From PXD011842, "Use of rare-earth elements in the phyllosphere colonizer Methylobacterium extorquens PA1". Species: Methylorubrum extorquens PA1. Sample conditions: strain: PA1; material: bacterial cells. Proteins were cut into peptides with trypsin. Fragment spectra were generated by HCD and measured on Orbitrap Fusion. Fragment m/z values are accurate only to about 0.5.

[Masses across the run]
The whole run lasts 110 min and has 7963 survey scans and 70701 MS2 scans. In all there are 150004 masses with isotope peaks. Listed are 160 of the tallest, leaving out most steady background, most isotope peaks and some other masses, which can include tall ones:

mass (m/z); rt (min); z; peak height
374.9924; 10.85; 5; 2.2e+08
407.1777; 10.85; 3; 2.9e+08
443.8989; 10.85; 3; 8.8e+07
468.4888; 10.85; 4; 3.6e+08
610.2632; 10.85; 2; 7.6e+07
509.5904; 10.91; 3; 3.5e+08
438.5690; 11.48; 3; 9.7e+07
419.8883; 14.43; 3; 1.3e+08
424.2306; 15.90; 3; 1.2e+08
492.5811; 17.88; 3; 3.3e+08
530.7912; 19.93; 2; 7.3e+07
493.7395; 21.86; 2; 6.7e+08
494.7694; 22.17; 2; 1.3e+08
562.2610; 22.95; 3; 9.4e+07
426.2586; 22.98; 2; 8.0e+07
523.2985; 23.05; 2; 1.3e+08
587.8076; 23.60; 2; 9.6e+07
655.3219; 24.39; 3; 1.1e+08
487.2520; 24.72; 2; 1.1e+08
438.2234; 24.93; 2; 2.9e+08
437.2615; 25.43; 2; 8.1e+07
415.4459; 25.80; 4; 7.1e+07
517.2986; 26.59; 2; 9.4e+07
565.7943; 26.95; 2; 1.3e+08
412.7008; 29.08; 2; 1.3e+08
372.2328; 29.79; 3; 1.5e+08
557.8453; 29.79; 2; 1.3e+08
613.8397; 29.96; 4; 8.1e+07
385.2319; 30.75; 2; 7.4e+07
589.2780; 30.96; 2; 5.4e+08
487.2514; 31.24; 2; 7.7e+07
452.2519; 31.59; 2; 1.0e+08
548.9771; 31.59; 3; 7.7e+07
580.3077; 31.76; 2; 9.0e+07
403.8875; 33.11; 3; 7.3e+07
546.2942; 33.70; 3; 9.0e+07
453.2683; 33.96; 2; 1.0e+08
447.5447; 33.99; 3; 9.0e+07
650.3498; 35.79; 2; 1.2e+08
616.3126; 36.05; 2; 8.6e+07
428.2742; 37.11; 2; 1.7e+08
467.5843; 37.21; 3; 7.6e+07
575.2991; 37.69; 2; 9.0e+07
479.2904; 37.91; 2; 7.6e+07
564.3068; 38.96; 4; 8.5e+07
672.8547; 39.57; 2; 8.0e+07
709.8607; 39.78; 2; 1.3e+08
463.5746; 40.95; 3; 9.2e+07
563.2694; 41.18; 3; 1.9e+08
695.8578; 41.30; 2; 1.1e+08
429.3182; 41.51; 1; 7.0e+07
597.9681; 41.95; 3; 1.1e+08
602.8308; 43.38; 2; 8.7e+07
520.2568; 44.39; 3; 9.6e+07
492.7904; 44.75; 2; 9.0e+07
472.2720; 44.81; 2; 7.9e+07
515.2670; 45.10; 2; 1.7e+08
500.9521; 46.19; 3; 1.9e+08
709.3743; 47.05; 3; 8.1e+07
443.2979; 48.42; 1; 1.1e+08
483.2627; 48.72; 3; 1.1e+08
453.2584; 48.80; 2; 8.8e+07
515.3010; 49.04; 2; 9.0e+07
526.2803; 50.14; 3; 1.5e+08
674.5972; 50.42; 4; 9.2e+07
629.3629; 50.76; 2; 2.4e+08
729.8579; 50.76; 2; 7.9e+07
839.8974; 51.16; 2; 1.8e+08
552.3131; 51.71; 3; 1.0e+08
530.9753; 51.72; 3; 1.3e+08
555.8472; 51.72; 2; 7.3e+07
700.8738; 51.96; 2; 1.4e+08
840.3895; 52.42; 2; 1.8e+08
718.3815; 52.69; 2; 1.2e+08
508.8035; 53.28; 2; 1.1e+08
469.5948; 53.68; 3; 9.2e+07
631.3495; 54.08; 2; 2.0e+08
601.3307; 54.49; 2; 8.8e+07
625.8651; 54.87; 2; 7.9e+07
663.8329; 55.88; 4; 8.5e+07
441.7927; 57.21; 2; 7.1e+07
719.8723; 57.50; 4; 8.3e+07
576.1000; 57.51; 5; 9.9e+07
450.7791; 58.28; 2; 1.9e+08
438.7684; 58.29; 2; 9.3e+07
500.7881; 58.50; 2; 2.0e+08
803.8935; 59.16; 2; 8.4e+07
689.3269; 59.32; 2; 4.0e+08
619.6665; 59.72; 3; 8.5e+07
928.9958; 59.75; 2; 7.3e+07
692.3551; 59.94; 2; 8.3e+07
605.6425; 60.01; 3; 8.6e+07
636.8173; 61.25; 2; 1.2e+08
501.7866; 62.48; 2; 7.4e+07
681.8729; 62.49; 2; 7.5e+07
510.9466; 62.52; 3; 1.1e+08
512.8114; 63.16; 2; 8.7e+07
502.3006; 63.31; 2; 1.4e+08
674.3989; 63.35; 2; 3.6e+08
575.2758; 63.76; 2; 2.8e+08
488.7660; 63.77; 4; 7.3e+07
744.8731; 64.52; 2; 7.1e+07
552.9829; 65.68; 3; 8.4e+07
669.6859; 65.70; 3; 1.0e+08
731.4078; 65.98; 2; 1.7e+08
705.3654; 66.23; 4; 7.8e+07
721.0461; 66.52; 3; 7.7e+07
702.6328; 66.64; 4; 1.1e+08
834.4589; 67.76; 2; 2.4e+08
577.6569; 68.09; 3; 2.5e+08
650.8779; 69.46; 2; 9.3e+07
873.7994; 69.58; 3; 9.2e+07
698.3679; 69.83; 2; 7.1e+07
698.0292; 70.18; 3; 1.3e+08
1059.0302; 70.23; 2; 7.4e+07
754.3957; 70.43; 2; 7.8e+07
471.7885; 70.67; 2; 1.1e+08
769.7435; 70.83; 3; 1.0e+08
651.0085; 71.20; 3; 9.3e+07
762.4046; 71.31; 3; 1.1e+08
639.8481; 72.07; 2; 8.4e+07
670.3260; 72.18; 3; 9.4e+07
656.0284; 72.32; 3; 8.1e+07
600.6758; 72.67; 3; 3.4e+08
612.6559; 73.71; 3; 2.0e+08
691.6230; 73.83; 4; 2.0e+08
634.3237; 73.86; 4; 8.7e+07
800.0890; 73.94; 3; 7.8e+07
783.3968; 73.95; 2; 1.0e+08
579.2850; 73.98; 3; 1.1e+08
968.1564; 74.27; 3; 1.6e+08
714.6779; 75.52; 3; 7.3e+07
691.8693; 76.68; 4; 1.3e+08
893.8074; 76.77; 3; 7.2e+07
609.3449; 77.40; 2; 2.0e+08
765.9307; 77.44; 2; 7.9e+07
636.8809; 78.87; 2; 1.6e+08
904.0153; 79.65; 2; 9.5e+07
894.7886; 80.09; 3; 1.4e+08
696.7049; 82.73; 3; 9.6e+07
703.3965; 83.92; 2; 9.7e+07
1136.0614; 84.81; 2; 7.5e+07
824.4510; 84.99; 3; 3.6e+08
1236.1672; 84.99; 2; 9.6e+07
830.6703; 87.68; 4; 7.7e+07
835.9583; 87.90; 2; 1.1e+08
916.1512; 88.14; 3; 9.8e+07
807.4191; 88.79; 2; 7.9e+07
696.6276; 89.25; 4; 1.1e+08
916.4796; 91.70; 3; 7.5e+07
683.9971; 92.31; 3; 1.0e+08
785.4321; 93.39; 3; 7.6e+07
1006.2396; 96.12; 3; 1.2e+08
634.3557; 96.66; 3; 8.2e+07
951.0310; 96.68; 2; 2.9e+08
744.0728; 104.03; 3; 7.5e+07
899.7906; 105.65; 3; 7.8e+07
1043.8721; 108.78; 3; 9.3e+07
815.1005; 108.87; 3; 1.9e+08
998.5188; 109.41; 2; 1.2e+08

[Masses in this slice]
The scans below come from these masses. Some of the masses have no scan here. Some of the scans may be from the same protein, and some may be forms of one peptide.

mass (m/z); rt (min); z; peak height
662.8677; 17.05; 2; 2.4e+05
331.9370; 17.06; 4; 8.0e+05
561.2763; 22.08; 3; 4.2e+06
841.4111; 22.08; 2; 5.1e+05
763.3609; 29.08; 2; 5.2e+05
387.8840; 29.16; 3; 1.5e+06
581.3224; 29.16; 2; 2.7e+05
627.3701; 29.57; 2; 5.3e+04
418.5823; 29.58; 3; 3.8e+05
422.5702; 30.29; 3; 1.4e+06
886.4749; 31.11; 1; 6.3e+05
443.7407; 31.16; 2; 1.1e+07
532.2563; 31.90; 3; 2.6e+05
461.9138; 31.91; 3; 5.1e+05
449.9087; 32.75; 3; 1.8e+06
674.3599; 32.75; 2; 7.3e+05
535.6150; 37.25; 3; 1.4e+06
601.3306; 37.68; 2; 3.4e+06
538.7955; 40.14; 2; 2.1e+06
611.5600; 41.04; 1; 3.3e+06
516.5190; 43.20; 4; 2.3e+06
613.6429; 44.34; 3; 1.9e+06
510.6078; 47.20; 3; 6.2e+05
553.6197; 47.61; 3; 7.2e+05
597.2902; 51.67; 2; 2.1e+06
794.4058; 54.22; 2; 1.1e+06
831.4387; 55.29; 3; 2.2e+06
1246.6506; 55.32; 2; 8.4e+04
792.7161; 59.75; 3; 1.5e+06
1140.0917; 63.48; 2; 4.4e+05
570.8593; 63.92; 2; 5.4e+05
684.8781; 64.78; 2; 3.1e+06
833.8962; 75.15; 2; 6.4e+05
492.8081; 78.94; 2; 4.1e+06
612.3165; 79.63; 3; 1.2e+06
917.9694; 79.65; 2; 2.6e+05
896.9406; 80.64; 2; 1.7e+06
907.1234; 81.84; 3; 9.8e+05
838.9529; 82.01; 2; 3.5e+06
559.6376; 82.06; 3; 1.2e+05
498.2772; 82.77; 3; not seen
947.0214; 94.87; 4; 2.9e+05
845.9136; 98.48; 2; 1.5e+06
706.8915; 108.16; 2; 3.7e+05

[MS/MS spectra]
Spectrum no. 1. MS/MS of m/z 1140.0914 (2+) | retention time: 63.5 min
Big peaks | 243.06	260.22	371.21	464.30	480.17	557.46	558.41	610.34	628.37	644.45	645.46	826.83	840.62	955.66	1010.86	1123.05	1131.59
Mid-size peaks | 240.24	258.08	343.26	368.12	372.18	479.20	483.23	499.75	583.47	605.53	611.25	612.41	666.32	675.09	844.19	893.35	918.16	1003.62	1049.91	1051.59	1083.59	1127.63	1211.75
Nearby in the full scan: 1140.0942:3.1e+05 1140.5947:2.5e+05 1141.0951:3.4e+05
Putative peptide: LEQVGTPDEVQENPVSPTVLK, 90%
Source protein: Sulfate ABC transporter ATP-binding protein (BK022_17275, A0A1S1NYA3, Methylorubrum extorquens)
Explained peaks: [(243.06, "b2"), (260.22, "y2"), (343.26, "a3"), (371.21, "b3"), (372.18, "b3 isotope"), (557.46, "y5"), (610.34, "b6-H2O"), (628.37, "b6"), (644.45, "y6"), (645.46, "y6 isotope"), (826.83, "y15^2"), (840.62, "y8"), (1051.59, "b10-NH3"), (1083.59, "y10 or y20^2"), (1211.75, "y11")]

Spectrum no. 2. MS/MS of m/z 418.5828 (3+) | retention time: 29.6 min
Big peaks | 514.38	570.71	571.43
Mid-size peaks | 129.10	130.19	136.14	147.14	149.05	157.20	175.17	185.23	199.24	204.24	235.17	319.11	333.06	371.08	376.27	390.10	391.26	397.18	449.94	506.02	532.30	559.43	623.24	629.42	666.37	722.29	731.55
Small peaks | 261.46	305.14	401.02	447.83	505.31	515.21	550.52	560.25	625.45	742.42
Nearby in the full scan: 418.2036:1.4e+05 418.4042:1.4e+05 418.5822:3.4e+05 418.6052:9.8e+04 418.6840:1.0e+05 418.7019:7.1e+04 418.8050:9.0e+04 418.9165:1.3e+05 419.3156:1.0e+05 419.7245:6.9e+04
Putative peptide: ILERLPAQGTR, 99%
Source protein: Palmitoyl-protein thioesterase ABHD10, mitochondrial (BK022_09840, A0A1S1P821, Methylorubrum extorquens)
Explained peaks: [(157.20, "y1-H2O"), (175.17, "y1"), (199.24, "a2"), (333.06, "y3"), (397.18, "b7^2"), (449.94, "y8^2"), (505.31, "y9-H2O^2"), (514.38, "y9^2"), (532.30, "y5"), (570.71, "y10^2"), (625.45, "b5"), (629.42, "y6"), (722.29, "b6"), (742.42, "y7")]

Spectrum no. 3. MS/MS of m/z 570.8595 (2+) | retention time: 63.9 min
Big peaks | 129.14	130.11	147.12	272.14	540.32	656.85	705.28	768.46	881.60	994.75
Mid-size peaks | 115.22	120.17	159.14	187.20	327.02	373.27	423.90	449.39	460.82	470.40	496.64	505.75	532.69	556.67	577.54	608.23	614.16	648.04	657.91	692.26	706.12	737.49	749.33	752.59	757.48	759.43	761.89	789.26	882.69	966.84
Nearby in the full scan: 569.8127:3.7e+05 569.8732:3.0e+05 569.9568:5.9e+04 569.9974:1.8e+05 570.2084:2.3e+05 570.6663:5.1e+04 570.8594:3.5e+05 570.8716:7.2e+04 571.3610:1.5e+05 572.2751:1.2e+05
Putative peptide: RVGNLLDLIK, 99%
Source protein: Sulfate ABC transporter ATP-binding protein (BK022_17275, A0A1S1NYA3, Methylorubrum extorquens)
Explained peaks: [(129.14, "a1"), (147.12, "y1"), (373.27, "y3"), (470.40, "y4-H2O"), (540.32, "b5"), (768.46, "b7"), (881.60, "b8"), (882.69, "b8 isotope"), (994.75, "b9")]

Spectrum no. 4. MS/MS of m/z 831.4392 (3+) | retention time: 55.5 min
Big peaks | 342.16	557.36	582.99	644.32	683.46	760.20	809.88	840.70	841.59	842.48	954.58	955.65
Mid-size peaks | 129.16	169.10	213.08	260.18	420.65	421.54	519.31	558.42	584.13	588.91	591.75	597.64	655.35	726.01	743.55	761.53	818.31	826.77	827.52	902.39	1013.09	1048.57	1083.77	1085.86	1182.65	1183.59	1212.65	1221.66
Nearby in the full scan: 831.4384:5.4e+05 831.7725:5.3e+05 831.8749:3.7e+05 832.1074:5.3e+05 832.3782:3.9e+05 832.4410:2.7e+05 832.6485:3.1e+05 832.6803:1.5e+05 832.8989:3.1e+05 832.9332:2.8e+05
Relative to scan 1, this peptide measures about 213.13 Da heavier. Shared peaks include scan 1's y2, y5, y6, y8 and y15^2.
Putative peptide: GRLEQVGTPDEVQENPVSPTVLK, 99%
Source protein: Sulfate ABC transporter ATP-binding protein (BK022_17275, A0A1S1NYA3, Methylorubrum extorquens)
Explained peaks: [(129.16, "y1-H2O"), (260.18, "y2"), (557.36, "y5"), (558.42, "y5 isotope"), (582.99, "b11-H2O^2"), (591.75, "b11^2"), (644.32, "y6"), (683.46, "b6"), (743.55, "y7"), (826.77, "y15^2"), (840.70, "y8"), (954.58, "y9"), (1083.77, "y10 or y20^2"), (1182.65, "b11")]

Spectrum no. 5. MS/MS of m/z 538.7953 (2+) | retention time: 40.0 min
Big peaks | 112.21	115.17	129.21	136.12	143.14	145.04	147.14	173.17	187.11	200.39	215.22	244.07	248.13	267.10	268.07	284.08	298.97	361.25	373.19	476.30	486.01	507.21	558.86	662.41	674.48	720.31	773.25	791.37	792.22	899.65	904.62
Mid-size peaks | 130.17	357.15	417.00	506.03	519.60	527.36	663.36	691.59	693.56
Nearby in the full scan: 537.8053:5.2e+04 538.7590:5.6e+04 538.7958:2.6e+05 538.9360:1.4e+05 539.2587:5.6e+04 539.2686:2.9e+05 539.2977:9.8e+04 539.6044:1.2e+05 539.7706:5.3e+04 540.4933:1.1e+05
Putative peptide: ATLESVVETK, 99%
Source protein: Outer membrane protein assembly factor BamA (bamA, B7KZG8, Methylorubrum extorquens)
Explained peaks: [(145.04, "a2"), (147.14, "y1"), (173.17, "b2"), (248.13, "y2"), (476.30, "y4"), (662.41, "y6"), (663.36, "y6 isotope"), (791.37, "y7"), (792.22, "y7 isotope"), (904.62, "y8")]

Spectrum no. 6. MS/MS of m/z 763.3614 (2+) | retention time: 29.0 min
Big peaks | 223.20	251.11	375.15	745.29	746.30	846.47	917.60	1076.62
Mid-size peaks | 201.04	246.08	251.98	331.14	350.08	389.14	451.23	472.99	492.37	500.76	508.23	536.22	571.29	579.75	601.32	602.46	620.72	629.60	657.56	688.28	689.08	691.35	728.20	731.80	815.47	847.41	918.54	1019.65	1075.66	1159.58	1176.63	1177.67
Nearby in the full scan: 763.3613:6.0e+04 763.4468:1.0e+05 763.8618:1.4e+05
Putative peptide: SYVTGTATGSPEEAR, 99%
Source protein: Outer membrane protein assembly factor BamA (bamA, B7KZG8, Methylorubrum extorquens)
Explained peaks: [(223.20, "a2"), (246.08, "y2"), (251.11, "b2"), (350.08, "b3"), (375.15, "y3"), (451.23, "b4"), (508.23, "b5"), (601.32, "y5"), (602.46, "y5 isotope"), (688.28, "y6"), (745.29, "y7"), (746.30, "y7 isotope"), (846.47, "y8"), (847.41, "y8 isotope"), (917.60, "y9"), (918.54, "y9 isotope"), (1075.66, "y11"), (1159.58, "y12-NH3"), (1176.63, "y12"), (1177.67, "y12 isotope")]

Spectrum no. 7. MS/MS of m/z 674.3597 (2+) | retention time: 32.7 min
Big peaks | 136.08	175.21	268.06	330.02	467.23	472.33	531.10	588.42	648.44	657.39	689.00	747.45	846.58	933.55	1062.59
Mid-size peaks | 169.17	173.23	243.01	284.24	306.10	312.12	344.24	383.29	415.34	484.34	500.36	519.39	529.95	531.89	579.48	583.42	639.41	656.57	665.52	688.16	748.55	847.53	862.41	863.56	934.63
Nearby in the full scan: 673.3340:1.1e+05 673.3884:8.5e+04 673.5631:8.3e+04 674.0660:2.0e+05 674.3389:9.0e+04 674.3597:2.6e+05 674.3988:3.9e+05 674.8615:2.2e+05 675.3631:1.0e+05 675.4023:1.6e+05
Against scan 5, this peptide measures about 271.13 Da heavier. Shared peaks include that scan's b2. Shifted by that mass: that scan's y2 to 519.39 (y4 here), y4 to 747.45 (y6 here), y6 to 933.55 (y8 here), y7 to 1062.59 (y9 here).
Putative peptide: ATLESVVETKDR, 99%
Source protein: Outer membrane protein assembly factor BamA (bamA, B7KZG8, Methylorubrum extorquens)
Explained peaks: [(173.23, "b2"), (175.21, "y1"), (415.34, "b4"), (467.23, "y8^2"), (484.34, "b5-H2O"), (519.39, "y4"), (529.95, "b10^2"), (579.48, "y10-H2O^2"), (583.42, "b6-H2O"), (588.42, "y10^2"), (648.44, "y5"), (665.52, "parent-H2O^2"), (747.45, "y6"), (748.55, "y6 isotope"), (846.58, "y7"), (933.55, "y8"), (934.63, "y8 isotope"), (1062.59, "y9")]

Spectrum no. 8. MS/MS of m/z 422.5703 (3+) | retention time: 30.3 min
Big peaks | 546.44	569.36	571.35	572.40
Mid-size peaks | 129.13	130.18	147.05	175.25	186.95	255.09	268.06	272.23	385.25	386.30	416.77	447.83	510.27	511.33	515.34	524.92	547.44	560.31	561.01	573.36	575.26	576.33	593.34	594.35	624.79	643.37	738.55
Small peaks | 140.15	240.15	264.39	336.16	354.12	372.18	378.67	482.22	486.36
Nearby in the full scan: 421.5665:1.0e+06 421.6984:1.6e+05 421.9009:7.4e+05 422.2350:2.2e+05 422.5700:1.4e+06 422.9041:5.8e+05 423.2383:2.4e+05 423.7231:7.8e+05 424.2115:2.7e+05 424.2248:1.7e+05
Putative peptide: [Gln->pyro-Glu]-QRIEIDRPGAK, 99%
Source protein: Sulfate ABC transporter ATP-binding protein (BK022_17275, A0A1S1NYA3, Methylorubrum extorquens)
Explained peaks: [(129.13, "y1-H2O"), (147.05, "y1"), (240.15, "a2"), (268.06, "b2"), (354.12, "y4-H2O"), (372.18, "y4"), (378.67, "y7^2"), (416.77, "parent-H2O^3"), (447.83, "b7^2"), (482.22, "a4"), (510.27, "b4"), (524.92, "b9^2"), (560.31, "b10^2"), (643.37, "y6")]

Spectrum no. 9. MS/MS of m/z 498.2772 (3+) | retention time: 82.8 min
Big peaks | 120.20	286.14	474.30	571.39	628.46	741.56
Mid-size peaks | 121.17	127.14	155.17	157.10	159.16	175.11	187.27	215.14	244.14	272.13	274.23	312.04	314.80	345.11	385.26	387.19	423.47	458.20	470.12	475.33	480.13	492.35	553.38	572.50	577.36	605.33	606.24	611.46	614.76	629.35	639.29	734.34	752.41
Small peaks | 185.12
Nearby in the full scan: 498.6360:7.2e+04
Putative peptide: ITDQFFLGPSLVR, 99%
Source protein: Outer membrane protein assembly factor BamA (bamA, B7KZG8, Methylorubrum extorquens)
Explained peaks: [(120.20, "immonium F"), (157.10, "y1-H2O"), (175.11, "y1"), (185.12, "y3-H2O^2"), (187.27, "a2"), (215.14, "b2"), (274.23, "y2"), (286.14, "y5^2"), (314.80, "y6^2"), (387.19, "y3"), (458.20, "b4"), (474.30, "y4"), (475.33, "y4 isotope"), (492.35, "parent-H2O^3"), (553.38, "y5-H2O"), (571.39, "y5"), (572.50, "y5 isotope"), (577.36, "a5"), (605.33, "b5"), (606.24, "b5 isotope"), (628.46, "y6"), (629.35, "y6 isotope"), (734.34, "b6-H2O"), (741.56, "y7"), (752.41, "b6")]

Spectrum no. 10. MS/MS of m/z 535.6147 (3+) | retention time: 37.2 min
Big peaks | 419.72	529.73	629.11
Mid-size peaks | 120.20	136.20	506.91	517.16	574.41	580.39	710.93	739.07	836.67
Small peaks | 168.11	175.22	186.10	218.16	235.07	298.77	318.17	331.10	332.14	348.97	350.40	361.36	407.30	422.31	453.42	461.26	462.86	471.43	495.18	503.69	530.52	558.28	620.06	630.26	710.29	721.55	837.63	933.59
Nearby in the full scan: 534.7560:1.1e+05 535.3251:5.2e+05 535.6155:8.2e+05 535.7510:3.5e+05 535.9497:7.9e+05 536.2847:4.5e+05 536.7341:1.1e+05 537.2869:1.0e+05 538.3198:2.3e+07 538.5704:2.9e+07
Putative peptide: QGYPFAQVRPTGQR, 99%
Source protein: Outer membrane protein assembly factor BamA (bamA, B7KZG8, Methylorubrum extorquens)
Explained peaks: [(120.20, "immonium F"), (136.20, "immonium Y"), (168.11, "b2-H2O"), (175.22, "y1"), (186.10, "b2"), (331.10, "b3-H2O"), (407.30, "y7^2"), (419.72, "y11^3"), (461.26, "y4"), (471.43, "y8^2"), (506.91, "y9^2"), (529.73, "parent-H2O^3"), (558.28, "y5"), (580.39, "y10^2"), (629.11, "y11^2"), (739.07, "y13^2")]

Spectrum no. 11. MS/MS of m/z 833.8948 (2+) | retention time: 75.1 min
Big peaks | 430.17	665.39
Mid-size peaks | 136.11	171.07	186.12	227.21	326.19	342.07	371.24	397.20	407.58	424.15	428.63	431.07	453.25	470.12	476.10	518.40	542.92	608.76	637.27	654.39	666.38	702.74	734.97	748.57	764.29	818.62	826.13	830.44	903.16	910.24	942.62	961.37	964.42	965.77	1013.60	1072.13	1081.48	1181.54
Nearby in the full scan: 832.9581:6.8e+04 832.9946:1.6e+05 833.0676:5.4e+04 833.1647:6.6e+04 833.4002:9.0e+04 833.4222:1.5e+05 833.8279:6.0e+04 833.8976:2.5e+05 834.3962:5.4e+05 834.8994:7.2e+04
Putative peptide: NANDATDFFQIPTGR, 90%
Source protein: Probable potassium transport system protein Kup (kup, A0AAX3WLY2, Methylorubrum extorquens)
Explained peaks: [(186.12, "b2"), (397.20, "b4-H2O"), (430.17, "y4"), (431.07, "y4 isotope"), (654.39, "y6-NH3"), (818.62, "y7"), (965.77, "y8"), (1181.54, "y10")]

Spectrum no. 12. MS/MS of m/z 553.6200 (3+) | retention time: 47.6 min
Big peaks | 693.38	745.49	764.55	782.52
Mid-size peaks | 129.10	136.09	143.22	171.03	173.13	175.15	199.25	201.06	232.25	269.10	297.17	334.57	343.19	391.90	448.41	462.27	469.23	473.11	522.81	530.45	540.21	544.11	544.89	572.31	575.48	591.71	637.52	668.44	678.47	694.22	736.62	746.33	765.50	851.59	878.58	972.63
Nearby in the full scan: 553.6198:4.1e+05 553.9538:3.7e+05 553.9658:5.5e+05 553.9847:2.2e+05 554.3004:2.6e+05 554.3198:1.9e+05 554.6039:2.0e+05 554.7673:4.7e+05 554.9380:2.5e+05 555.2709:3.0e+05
Putative peptide: HMTVAQNIAYGLNAR, 99%
Source protein: Sulfate ABC transporter ATP-binding protein (BK022_17275, A0A1S1NYA3, Methylorubrum extorquens)
Explained peaks: [(136.09, "immonium Y"), (175.15, "y1"), (269.10, "b2"), (343.19, "y3-NH3"), (391.90, "b7^2"), (448.41, "b8^2"), (469.23, "b4"), (473.11, "y4"), (530.45, "y5"), (540.21, "b5"), (668.44, "b6"), (693.38, "y6"), (694.22, "y6 isotope"), (764.55, "y7"), (765.50, "y7 isotope"), (782.52, "b7")]

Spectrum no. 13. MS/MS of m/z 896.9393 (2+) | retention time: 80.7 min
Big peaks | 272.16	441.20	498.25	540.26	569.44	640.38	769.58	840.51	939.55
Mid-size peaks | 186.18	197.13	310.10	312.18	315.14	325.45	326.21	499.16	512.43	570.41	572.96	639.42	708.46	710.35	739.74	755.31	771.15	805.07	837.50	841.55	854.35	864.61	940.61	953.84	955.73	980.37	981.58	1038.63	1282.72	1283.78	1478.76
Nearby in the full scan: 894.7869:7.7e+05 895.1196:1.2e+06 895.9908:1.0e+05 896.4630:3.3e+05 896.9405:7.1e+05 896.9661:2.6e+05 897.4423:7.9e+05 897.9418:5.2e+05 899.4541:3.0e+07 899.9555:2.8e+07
Putative peptide: [Carbamyl]-AAEPVDEVVAEAAPEPR, 60% or another sequence or form, 40%
Source protein: Transcriptional regulator, Ros/MucR family (TK0001_0853, A0A1P8QNA9, Methylorubrum extorquens), if the peptide is right
Explained peaks: [(186.18, "b2"), (272.16, "y2"), (315.14, "b3"), (498.25, "y4"), (499.16, "y4 isotope"), (569.44, "y5"), (570.41, "y5 isotope"), (640.38, "y6"), (755.31, "b7"), (769.58, "y7"), (840.51, "y8"), (841.55, "y8 isotope"), (854.35, "b8"), (939.55, "y9"), (940.61, "y9 isotope"), (1038.63, "y10"), (1282.72, "y12"), (1283.78, "y12 isotope"), (1478.76, "y14")]

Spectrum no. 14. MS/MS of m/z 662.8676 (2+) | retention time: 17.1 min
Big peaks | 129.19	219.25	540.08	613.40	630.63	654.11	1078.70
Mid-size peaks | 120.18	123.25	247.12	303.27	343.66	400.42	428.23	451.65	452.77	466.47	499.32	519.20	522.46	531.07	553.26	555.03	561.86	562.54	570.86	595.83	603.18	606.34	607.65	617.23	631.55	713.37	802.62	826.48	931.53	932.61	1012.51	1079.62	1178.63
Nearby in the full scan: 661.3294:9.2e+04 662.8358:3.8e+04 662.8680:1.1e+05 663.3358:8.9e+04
Putative peptide: VFFEGNKKVEK, 99%
Source protein: Outer membrane protein assembly factor BamA (bamA, B7KZG8, Methylorubrum extorquens)
Explained peaks: [(120.18, "immonium F"), (129.19, "y1-H2O"), (219.25, "a2"), (247.12, "b2"), (466.47, "y8^2"), (531.07, "y9-H2O^2"), (540.08, "y9^2"), (613.40, "y10^2"), (631.55, "y5"), (654.11, "parent-H2O^2"), (802.62, "y7"), (931.53, "y8"), (1078.70, "y9"), (1079.62, "y9 isotope"), (1178.63, "b10")]

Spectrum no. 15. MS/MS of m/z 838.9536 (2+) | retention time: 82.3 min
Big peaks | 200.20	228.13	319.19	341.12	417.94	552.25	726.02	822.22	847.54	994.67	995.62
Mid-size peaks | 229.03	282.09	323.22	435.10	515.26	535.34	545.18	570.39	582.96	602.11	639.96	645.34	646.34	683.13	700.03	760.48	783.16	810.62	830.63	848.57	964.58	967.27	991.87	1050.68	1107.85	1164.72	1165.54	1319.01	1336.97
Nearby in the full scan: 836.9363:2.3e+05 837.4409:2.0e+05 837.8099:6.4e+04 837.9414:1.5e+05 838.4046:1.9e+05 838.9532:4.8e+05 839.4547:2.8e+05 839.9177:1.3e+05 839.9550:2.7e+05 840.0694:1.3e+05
Putative peptide: NLLATGLFSDVQVSGR, 99%
Source protein: Outer membrane protein assembly factor BamA (bamA, B7KZG8, Methylorubrum extorquens)
Explained peaks: [(200.20, "a2"), (228.13, "b2"), (319.19, "y3"), (323.22, "b3-H2O"), (341.12, "b3"), (552.25, "b6-H2O"), (570.39, "b6"), (582.96, "y11^2"), (645.34, "y6"), (760.48, "y7"), (847.54, "y8"), (994.67, "y9"), (1107.85, "y10"), (1164.72, "y11"), (1336.97, "y13")]

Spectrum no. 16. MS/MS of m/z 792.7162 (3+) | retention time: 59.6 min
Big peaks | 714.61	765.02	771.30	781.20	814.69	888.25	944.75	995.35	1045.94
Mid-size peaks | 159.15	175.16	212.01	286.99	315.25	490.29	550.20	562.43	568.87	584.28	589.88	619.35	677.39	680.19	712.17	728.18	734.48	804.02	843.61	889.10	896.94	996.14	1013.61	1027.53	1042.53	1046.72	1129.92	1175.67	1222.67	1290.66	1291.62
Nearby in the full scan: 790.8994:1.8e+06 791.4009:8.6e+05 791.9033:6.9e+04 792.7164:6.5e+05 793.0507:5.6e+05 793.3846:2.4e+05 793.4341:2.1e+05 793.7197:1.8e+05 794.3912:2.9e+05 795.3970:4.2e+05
Putative peptide: TGQTTIFVTHDQDEALELSDR, 99%
Source protein: Sulfate ABC transporter ATP-binding protein (BK022_17275, A0A1S1NYA3, Methylorubrum extorquens)
Explained peaks: [(159.15, "b2"), (175.16, "y1"), (286.99, "b3"), (490.29, "y4"), (584.28, "b6-H2O"), (619.35, "y5"), (714.61, "y12^2"), (765.02, "y13^2"), (814.69, "y14^2"), (888.25, "y15^2"), (944.75, "y16^2"), (995.35, "y17^2"), (1045.94, "y18^2"), (1175.67, "y10"), (1290.66, "y11"), (1291.62, "y11 isotope")]

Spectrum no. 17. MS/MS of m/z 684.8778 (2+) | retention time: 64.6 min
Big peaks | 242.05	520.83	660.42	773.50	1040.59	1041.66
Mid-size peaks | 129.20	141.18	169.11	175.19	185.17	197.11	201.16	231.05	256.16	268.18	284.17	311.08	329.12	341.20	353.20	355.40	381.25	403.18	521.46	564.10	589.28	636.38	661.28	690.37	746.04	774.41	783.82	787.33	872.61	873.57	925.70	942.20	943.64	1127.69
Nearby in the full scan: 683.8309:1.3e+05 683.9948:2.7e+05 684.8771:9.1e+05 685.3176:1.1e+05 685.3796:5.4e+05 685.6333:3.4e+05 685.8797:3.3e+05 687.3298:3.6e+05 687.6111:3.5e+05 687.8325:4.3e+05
Putative peptide: GALSPAVIAADVER, 99%
Source protein: Outer membrane protein assembly factor BamA (bamA, B7KZG8, Methylorubrum extorquens)
Explained peaks: [(129.20, "b2"), (175.19, "y1"), (242.05, "b3"), (311.08, "b4-H2O"), (329.12, "b4"), (403.18, "y3"), (520.83, "y10^2"), (589.28, "y5"), (660.42, "y6"), (661.28, "y6 isotope"), (773.50, "y7"), (774.41, "y7 isotope"), (872.61, "y8"), (873.57, "y8 isotope"), (943.64, "y9"), (1040.59, "y10"), (1041.66, "y10 isotope"), (1127.69, "y11")]

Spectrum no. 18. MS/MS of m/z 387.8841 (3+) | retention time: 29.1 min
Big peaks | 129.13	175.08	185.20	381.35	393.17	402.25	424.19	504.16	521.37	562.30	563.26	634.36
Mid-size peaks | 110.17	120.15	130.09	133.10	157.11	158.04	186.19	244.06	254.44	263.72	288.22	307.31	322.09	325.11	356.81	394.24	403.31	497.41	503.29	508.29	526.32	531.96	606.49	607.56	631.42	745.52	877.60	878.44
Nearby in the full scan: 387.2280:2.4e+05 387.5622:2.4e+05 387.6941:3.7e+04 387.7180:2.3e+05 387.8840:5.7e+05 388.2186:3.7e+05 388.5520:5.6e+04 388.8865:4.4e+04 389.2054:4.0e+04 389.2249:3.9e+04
Putative peptide: VGKDQLQAFR, 99%
Source protein: Outer membrane protein assembly factor BamA (bamA, B7KZG8, Methylorubrum extorquens)
Explained peaks: [(120.15, "immonium F"), (129.13, "a2"), (157.11, "b2"), (158.04, "y1-NH3"), (175.08, "y1"), (322.09, "y2"), (393.17, "y3"), (394.24, "y3 isotope"), (503.29, "y8^2 or y4-H2O"), (521.37, "y4"), (531.96, "y9^2"), (634.36, "y5"), (877.60, "y7")]

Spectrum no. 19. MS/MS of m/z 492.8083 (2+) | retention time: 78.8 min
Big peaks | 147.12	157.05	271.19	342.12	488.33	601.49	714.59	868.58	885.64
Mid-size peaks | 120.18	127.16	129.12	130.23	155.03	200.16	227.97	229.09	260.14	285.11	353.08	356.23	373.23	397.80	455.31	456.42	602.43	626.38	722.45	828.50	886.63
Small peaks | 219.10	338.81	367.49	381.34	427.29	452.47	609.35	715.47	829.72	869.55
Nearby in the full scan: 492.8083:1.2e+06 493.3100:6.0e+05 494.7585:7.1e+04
Putative peptide: VGNLLDLIK, 99%
Source protein: Sulfate ABC transporter ATP-binding protein (BK022_17275, A0A1S1NYA3, Methylorubrum extorquens)
Explained peaks: [(129.12, "a2"), (147.12, "y1"), (157.05, "b2"), (260.14, "y2"), (271.19, "b3"), (356.23, "y3-NH3 or a4"), (373.23, "y3"), (488.33, "y4"), (601.49, "y5"), (602.43, "y5 isotope"), (714.59, "y6"), (715.47, "y6 isotope"), (828.50, "y7"), (885.64, "y8"), (886.63, "y8 isotope")]

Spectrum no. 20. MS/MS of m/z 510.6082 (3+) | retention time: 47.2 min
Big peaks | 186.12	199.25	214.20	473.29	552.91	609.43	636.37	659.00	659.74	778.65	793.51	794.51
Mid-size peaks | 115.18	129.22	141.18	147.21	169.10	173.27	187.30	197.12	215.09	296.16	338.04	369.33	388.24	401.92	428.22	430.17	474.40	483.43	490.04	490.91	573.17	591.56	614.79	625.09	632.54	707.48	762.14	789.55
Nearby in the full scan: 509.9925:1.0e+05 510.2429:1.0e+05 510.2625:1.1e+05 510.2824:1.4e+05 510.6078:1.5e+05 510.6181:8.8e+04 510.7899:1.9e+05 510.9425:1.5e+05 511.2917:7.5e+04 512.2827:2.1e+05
Putative peptide: NVVLTVETMDRPR, 99%
Source protein: Probable potassium transport system protein Kup (kup, A0AAX3WLY2, Methylorubrum extorquens)
Explained peaks: [(186.12, "a2"), (197.12, "b2-NH3"), (214.20, "b2"), (369.33, "b7-H2O^2 or y9^3"), (388.24, "y6^2"), (428.22, "y3"), (552.91, "y9^2"), (609.43, "y10^2"), (659.00, "y11^2")]

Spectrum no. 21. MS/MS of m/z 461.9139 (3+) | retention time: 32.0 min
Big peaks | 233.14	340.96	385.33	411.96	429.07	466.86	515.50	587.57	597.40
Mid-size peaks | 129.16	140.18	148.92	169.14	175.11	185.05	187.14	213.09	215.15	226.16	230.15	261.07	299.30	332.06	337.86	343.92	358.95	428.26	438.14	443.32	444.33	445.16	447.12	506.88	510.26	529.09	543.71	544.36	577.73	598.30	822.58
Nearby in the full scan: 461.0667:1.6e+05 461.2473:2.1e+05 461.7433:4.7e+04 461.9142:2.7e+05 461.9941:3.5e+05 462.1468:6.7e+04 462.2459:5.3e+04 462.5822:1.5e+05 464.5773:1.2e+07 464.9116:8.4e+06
Putative peptide: ETPYAPKPDPIR, 99%
Source protein: Palmitoyl-protein thioesterase ABHD10, mitochondrial (BK022_09840, A0A1S1P821, Methylorubrum extorquens)
Explained peaks: [(175.11, "y1"), (213.09, "b2-H2O"), (299.30, "y5^2"), (385.33, "y3"), (411.96, "y7^2"), (529.09, "y9^2"), (544.36, "b5-H2O"), (577.73, "y10^2"), (597.40, "y5"), (598.30, "y5 isotope"), (822.58, "y7")]

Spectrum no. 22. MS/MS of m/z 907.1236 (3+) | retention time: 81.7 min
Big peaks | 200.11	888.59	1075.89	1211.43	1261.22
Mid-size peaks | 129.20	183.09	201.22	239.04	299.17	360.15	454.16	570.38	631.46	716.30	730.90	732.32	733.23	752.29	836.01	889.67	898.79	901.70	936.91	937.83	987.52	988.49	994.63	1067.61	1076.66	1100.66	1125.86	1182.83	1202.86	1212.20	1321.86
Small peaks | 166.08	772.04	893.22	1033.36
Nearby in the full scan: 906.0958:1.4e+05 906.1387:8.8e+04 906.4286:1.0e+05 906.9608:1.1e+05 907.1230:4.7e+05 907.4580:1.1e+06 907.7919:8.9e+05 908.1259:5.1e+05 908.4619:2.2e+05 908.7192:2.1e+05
Putative peptide: AQVGDVYNAEDVEKTLVGVTNEVNR, 99%
Source protein: Outer membrane protein assembly factor BamA (bamA, B7KZG8, Methylorubrum extorquens)
Explained peaks: [(183.09, "b2-NH3"), (200.11, "b2"), (299.17, "b3"), (454.16, "b5-NH3"), (570.38, "b6"), (631.46, "y5 or b12^2"), (716.30, "b7-NH3"), (732.32, "y6"), (888.59, "y8"), (889.67, "y8 isotope"), (893.22, "y16-NH3^2"), (901.70, "y16^2"), (936.91, "y17^2"), (987.52, "y9"), (988.49, "y9 isotope"), (1075.89, "y19^2"), (1100.66, "y10"), (1182.83, "y21^2"), (1211.43, "y22^2")]

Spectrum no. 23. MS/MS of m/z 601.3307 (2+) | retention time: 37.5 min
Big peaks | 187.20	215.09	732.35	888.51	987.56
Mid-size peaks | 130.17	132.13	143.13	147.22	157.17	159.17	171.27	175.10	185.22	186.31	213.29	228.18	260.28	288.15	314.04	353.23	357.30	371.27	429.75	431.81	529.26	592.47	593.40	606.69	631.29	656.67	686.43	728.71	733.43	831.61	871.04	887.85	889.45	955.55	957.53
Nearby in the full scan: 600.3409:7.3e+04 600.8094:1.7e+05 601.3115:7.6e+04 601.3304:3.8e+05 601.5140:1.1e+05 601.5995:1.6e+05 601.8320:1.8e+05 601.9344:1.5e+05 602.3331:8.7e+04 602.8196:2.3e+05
Compared with scan 22, the neutral mass is about 1517.70 Da lighter. Recurring here: scan 22's y6, y8 and y9.
Putative peptide: TLVGVTNEVNR, 99%
Source protein: Outer membrane protein assembly factor BamA (bamA, B7KZG8, Methylorubrum extorquens)
Explained peaks: [(157.17, "y1-H2O"), (175.10, "y1"), (187.20, "a2"), (215.09, "b2"), (353.23, "b4-H2O"), (371.27, "b4"), (592.47, "parent-H2O^2"), (631.29, "y5"), (732.35, "y6"), (733.43, "y6 isotope"), (888.51, "y8"), (889.45, "y8 isotope"), (987.56, "y9")]

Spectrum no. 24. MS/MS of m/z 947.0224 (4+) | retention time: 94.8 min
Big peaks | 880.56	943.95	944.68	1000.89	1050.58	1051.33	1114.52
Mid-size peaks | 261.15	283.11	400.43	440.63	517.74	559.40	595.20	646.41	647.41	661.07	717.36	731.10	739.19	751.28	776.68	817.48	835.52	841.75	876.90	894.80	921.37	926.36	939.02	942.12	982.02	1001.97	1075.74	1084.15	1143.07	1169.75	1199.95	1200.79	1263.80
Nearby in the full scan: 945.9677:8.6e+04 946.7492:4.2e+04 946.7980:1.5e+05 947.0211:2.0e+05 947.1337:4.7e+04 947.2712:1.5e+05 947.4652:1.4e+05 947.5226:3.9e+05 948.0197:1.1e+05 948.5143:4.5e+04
Putative peptide: FLGDTIEVEAIAQNGQVLVNGRPTPLTAPNGLVGPVK, 90%
Source protein: Sulfate ABC transporter ATP-binding protein (BK022_17275, A0A1S1NYA3, Methylorubrum extorquens)
Explained peaks: [(261.15, "b2"), (400.43, "y4"), (647.41, "b6"), (731.10, "y15^2"), (776.68, "b7"), (880.56, "y9"), (894.80, "y18^2"), (943.95, "y19^2"), (1000.89, "y20^2"), (1050.58, "y21^2"), (1075.74, "b10"), (1114.52, "y22^2"), (1143.07, "y23^2"), (1199.95, "y24^2"), (1263.80, "y25^2")]

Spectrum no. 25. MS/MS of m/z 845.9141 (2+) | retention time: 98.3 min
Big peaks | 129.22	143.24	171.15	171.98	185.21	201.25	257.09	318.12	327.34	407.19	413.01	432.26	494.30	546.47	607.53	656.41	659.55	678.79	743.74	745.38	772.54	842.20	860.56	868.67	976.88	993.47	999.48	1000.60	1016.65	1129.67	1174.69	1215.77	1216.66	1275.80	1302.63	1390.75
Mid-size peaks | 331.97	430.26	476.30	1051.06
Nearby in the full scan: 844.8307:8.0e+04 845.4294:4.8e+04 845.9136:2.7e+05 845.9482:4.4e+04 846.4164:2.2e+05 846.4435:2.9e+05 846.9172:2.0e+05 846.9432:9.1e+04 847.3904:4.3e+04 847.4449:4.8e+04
Putative peptide: GLMSSSEMNFLSFIK, 99%
Source protein: Outer membrane protein assembly factor BamA (bamA, B7KZG8, Methylorubrum extorquens)
Explained peaks: [(129.22, "y1-H2O"), (143.24, "a2"), (171.15, "b2"), (407.19, "y3"), (476.30, "b5"), (494.30, "y4"), (607.53, "y5"), (868.67, "y7"), (999.48, "y8"), (1215.77, "y10"), (1216.66, "y10 isotope"), (1302.63, "y11")]

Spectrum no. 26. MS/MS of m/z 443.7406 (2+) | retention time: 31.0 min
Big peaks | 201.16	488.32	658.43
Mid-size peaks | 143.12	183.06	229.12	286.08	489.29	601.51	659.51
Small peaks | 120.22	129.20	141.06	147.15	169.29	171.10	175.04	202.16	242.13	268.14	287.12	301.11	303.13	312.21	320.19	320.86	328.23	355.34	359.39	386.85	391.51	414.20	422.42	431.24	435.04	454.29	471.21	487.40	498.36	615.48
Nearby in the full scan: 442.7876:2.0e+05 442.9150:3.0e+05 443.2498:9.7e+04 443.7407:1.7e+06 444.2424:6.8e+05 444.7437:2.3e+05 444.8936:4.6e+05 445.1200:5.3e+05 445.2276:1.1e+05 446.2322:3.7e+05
Putative peptide: DLGLGQQR, 99%
Source protein: Transcriptional regulator, Ros/MucR family (TK0001_0853, A0A1P8QNA9, Methylorubrum extorquens)
Explained peaks: [(175.04, "y1"), (201.16, "a2"), (229.12, "b2"), (268.14, "b3-H2O"), (286.08, "b3"), (303.13, "y2"), (414.20, "y3-NH3"), (431.24, "y3"), (471.21, "y4-NH3"), (488.32, "y4"), (489.29, "y4 isotope"), (601.51, "y5"), (658.43, "y6"), (659.51, "y6 isotope")]

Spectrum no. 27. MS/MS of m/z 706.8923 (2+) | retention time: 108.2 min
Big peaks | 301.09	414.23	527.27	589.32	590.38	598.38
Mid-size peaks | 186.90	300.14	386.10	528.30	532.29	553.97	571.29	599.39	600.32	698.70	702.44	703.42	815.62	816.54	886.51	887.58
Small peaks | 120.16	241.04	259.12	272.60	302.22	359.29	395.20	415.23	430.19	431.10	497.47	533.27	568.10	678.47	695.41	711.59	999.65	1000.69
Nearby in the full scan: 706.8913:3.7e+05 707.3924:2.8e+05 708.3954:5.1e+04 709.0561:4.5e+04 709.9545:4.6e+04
Putative peptide: [Carbamyl]-AGELLALLGPSGSGK, 90%
Source protein: Sulfate ABC transporter ATP-binding protein (BK022_17275, A0A1S1NYA3, Methylorubrum extorquens)
Explained peaks: [(301.09, "b3"), (386.10, "a4"), (414.23, "b4"), (415.23, "b4 isotope"), (527.27, "b5"), (532.29, "y6"), (533.27, "y6 isotope"), (571.29, "y7-H2O"), (589.32, "y7"), (590.38, "y7 isotope"), (598.38, "b6"), (599.39, "b6 isotope"), (698.70, "parent-NH3^2"), (702.44, "y8"), (711.59, "b7"), (815.62, "y9"), (886.51, "y10"), (887.58, "y10 isotope"), (999.65, "y11")]

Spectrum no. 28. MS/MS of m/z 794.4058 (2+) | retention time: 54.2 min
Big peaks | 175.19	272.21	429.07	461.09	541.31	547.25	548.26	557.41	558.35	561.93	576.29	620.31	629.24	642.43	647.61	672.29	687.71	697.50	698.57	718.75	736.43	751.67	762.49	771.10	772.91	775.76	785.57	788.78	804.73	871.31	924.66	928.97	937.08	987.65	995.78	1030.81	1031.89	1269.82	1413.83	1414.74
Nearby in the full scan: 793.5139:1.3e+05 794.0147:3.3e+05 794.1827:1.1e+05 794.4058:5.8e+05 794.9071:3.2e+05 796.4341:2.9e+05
Putative peptide: [Gln->pyro-Glu]-QGYPFAQVRPTGQR, 99%
Source protein: Outer membrane protein assembly factor BamA (bamA, B7KZG8, Methylorubrum extorquens)
Explained peaks: [(175.19, "y1"), (558.35, "y5 or b5-H2O"), (576.29, "b5"), (629.24, "y11^2"), (647.61, "b6"), (785.57, "parent-H2O^2"), (1030.81, "b9"), (1413.83, "b13"), (1414.74, "b13 isotope")]

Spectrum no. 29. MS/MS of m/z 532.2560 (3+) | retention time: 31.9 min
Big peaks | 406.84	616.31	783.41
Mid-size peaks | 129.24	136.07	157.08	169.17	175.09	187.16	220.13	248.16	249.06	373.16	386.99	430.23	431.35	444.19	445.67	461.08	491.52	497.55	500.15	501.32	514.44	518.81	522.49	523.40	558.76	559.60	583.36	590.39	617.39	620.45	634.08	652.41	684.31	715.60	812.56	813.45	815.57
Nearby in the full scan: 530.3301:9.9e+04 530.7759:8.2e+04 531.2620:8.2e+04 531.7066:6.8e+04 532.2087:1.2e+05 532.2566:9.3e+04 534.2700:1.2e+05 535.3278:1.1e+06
Putative peptide: KSDASYMPVGESAPR, 99%
Source protein: DUF4148 domain-containing protein (KEC54_17155, A0AAX3WC96, Methylorubrum extorquens)
Explained peaks: [(136.07, "immonium Y"), (175.09, "y1"), (406.84, "y8^2"), (430.23, "y4"), (518.81, "b10^2"), (583.36, "b11^2"), (616.31, "y6"), (617.39, "y6 isotope"), (652.41, "b6"), (715.60, "y7"), (783.41, "b7"), (812.56, "y8"), (813.45, "y8 isotope")]

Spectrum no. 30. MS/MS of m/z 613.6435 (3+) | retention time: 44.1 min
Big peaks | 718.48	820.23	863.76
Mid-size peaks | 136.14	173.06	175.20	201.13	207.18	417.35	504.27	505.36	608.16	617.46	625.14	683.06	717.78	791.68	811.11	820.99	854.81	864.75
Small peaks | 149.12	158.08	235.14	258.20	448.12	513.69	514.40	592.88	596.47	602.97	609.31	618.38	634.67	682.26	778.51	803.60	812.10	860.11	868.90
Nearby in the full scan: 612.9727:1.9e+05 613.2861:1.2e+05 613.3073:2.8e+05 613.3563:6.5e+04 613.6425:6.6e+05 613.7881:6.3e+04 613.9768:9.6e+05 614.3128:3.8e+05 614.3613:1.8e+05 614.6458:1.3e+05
Putative peptide: LSGFADRYPSQLSGGQR, 99%
Source protein: Sulfate ABC transporter ATP-binding protein (BK022_17275, A0A1S1NYA3, Methylorubrum extorquens)
Explained peaks: [(136.14, "immonium Y"), (158.08, "y1-NH3"), (173.06, "a2"), (175.20, "y1"), (201.13, "b2"), (258.20, "b3"), (417.35, "y4"), (504.27, "y5"), (505.36, "y5 isotope"), (602.97, "b11-H2O^2"), (617.46, "y6"), (625.14, "y11^2"), (682.26, "y12^2"), (717.78, "y13^2"), (791.68, "y14^2"), (811.11, "y15-H2O^2"), (820.23, "y15^2"), (863.76, "y16^2")]

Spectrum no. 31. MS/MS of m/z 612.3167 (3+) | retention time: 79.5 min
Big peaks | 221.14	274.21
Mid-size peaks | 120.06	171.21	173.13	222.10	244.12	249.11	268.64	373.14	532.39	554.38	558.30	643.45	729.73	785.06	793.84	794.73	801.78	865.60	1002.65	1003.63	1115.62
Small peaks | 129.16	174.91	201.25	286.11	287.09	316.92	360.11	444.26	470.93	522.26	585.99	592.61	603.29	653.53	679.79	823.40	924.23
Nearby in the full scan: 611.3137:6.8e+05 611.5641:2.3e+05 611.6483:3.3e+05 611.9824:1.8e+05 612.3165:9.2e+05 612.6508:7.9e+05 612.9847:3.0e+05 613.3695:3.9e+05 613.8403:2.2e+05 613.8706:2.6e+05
Putative peptide: TFETAAVLHDFTLDVR, 99%
Source protein: Sulfate ABC transporter ATP-binding protein (BK022_17275, A0A1S1NYA3, Methylorubrum extorquens)
Explained peaks: [(120.06, "immonium F"), (221.14, "a2"), (249.11, "b2"), (274.21, "y2"), (360.11, "b3-H2O"), (522.26, "a5"), (558.30, "y9^2"), (643.45, "y11^2"), (729.73, "y13^2"), (785.06, "y14-H2O^2"), (793.84, "y14^2"), (865.60, "y7"), (1002.65, "y8"), (1003.63, "y8 isotope"), (1115.62, "y9")]

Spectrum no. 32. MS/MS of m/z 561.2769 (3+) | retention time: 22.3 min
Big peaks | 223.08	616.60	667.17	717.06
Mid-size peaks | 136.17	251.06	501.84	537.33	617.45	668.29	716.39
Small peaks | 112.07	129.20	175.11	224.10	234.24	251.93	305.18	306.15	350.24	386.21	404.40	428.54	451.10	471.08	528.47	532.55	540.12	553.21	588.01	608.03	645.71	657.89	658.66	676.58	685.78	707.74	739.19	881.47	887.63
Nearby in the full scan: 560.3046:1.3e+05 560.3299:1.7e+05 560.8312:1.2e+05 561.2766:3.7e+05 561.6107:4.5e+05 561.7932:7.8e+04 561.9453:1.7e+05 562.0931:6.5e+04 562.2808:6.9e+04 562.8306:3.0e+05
Putative peptide: SYVTGTATGSPEEARR, 90%
Source protein: Outer membrane protein assembly factor BamA (bamA, B7KZG8, Methylorubrum extorquens)
Explained peaks: [(136.17, "immonium Y"), (175.11, "y1"), (223.08, "a2"), (251.06, "b2"), (350.24, "b3"), (501.84, "y9^2"), (537.33, "y10^2"), (588.01, "y11^2"), (616.60, "y12^2"), (667.17, "y13^2"), (716.39, "y14^2")]

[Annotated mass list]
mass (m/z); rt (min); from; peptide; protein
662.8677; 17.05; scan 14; VFFEGNKKVEK; bamA
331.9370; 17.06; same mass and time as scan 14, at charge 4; VFFEGNKKVEK; bamA
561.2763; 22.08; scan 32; SYVTGTATGSPEEARR; bamA
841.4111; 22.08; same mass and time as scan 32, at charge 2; SYVTGTATGSPEEARR; bamA
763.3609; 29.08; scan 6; SYVTGTATGSPEEAR; bamA
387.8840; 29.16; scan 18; VGKDQLQAFR; bamA
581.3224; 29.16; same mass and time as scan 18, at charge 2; VGKDQLQAFR; bamA
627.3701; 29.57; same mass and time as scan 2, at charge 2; ILERLPAQGTR; Palmitoyl-protein thioesterase ABHD10, mitochondrial (A0A1S1P821)
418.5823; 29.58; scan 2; ILERLPAQGTR; Palmitoyl-protein thioesterase ABHD10, mitochondrial (A0A1S1P821)
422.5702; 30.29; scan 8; [Gln->pyro-Glu]-QRIEIDRPGAK; Sulfate ABC transporter ATP-binding protein (A0A1S1NYA3)
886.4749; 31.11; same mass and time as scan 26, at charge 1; DLGLGQQR; Transcriptional regulator, Ros/MucR family (A0A1P8QNA9)
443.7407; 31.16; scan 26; DLGLGQQR; Transcriptional regulator, Ros/MucR family (A0A1P8QNA9)
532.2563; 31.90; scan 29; KSDASYMPVGESAPR; DUF4148 domain-containing protein (A0AAX3WC96)
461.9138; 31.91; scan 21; ETPYAPKPDPIR; Palmitoyl-protein thioesterase ABHD10, mitochondrial (A0A1S1P821)
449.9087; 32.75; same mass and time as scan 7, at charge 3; ATLESVVETKDR; bamA
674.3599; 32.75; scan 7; ATLESVVETKDR; bamA
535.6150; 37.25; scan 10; QGYPFAQVRPTGQR; bamA
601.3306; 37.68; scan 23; TLVGVTNEVNR; bamA
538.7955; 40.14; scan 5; ATLESVVETK; bamA
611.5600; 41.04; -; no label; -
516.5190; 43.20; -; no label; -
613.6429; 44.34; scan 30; LSGFADRYPSQLSGGQR; Sulfate ABC transporter ATP-binding protein (A0A1S1NYA3)
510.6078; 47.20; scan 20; NVVLTVETMDRPR; kup
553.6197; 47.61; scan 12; HMTVAQNIAYGLNAR; Sulfate ABC transporter ATP-binding protein (A0A1S1NYA3)
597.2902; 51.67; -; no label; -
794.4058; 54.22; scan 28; [Gln->pyro-Glu]-QGYPFAQVRPTGQR; bamA
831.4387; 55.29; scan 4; GRLEQVGTPDEVQENPVSPTVLK; Sulfate ABC transporter ATP-binding protein (A0A1S1NYA3)
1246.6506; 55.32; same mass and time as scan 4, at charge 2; GRLEQVGTPDEVQENPVSPTVLK; Sulfate ABC transporter ATP-binding protein (A0A1S1NYA3)
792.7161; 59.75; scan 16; TGQTTIFVTHDQDEALELSDR; Sulfate ABC transporter ATP-binding protein (A0A1S1NYA3)
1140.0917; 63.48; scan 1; LEQVGTPDEVQENPVSPTVLK; Sulfate ABC transporter ATP-binding protein (A0A1S1NYA3)
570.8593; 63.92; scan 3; RVGNLLDLIK; Sulfate ABC transporter ATP-binding protein (A0A1S1NYA3)
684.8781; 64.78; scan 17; GALSPAVIAADVER; bamA
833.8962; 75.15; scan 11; NANDATDFFQIPTGR; kup
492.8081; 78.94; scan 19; VGNLLDLIK; Sulfate ABC transporter ATP-binding protein (A0A1S1NYA3)
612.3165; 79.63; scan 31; TFETAAVLHDFTLDVR; Sulfate ABC transporter ATP-binding protein (A0A1S1NYA3)
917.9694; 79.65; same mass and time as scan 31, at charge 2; TFETAAVLHDFTLDVR; Sulfate ABC transporter ATP-binding protein (A0A1S1NYA3)
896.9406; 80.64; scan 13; [Carbamyl]-AAEPVDEVVAEAAPEPR (uncertain); Transcriptional regulator, Ros/MucR family (A0A1P8QNA9), if the peptide is right
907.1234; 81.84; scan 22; AQVGDVYNAEDVEKTLVGVTNEVNR; bamA
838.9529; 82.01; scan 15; NLLATGLFSDVQVSGR; bamA
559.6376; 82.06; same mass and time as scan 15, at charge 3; NLLATGLFSDVQVSGR; bamA
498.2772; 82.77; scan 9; ITDQFFLGPSLVR; bamA
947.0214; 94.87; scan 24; FLGDTIEVEAIAQNGQVLVNGRPTPLTAPNGLVGPVK; Sulfate ABC transporter ATP-binding protein (A0A1S1NYA3)
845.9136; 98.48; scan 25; GLMSSSEMNFLSFIK; bamA
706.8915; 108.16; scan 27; [Carbamyl]-AGELLALLGPSGSGK; Sulfate ABC transporter ATP-binding protein (A0A1S1NYA3)

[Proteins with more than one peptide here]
- Scans 1, 3, 4, 8, 12, 16, 19, 24, 27, 30 and 31: 11 peptides of Sulfate ABC transporter ATP-binding protein (BK022_17275, A0A1S1NYA3, Methylorubrum extorquens). These scans cover residues 15-45, 92-106, 120-146, 190-210, 217-276 and 308-318 of its 347 residues.
- Scans 2 and 21: 2 peptides of Palmitoyl-protein thioesterase ABHD10, mitochondrial (BK022_09840, A0A1S1P821, Methylorubrum extorquens). These scans cover residues 170-181 and 223-233 of its 261 residues.
- Scans 5, 6, 7, 9, 10, 14, 15, 17, 18, 22, 23, 25, 28 and 32: 13 peptides of Outer membrane protein assembly factor BamA (bamA, B7KZG8, Methylorubrum extorquens). These scans cover residues 53-84, 101-137, 196-210, 294-332, 679-691 and 838-847 of its 854 residues.
- Scans 11 and 20: 2 peptides of Probable potassium transport system protein Kup (kup, A0AAX3WLY2, Methylorubrum extorquens). These scans cover residues 551-563 and 644-658 of its 668 residues.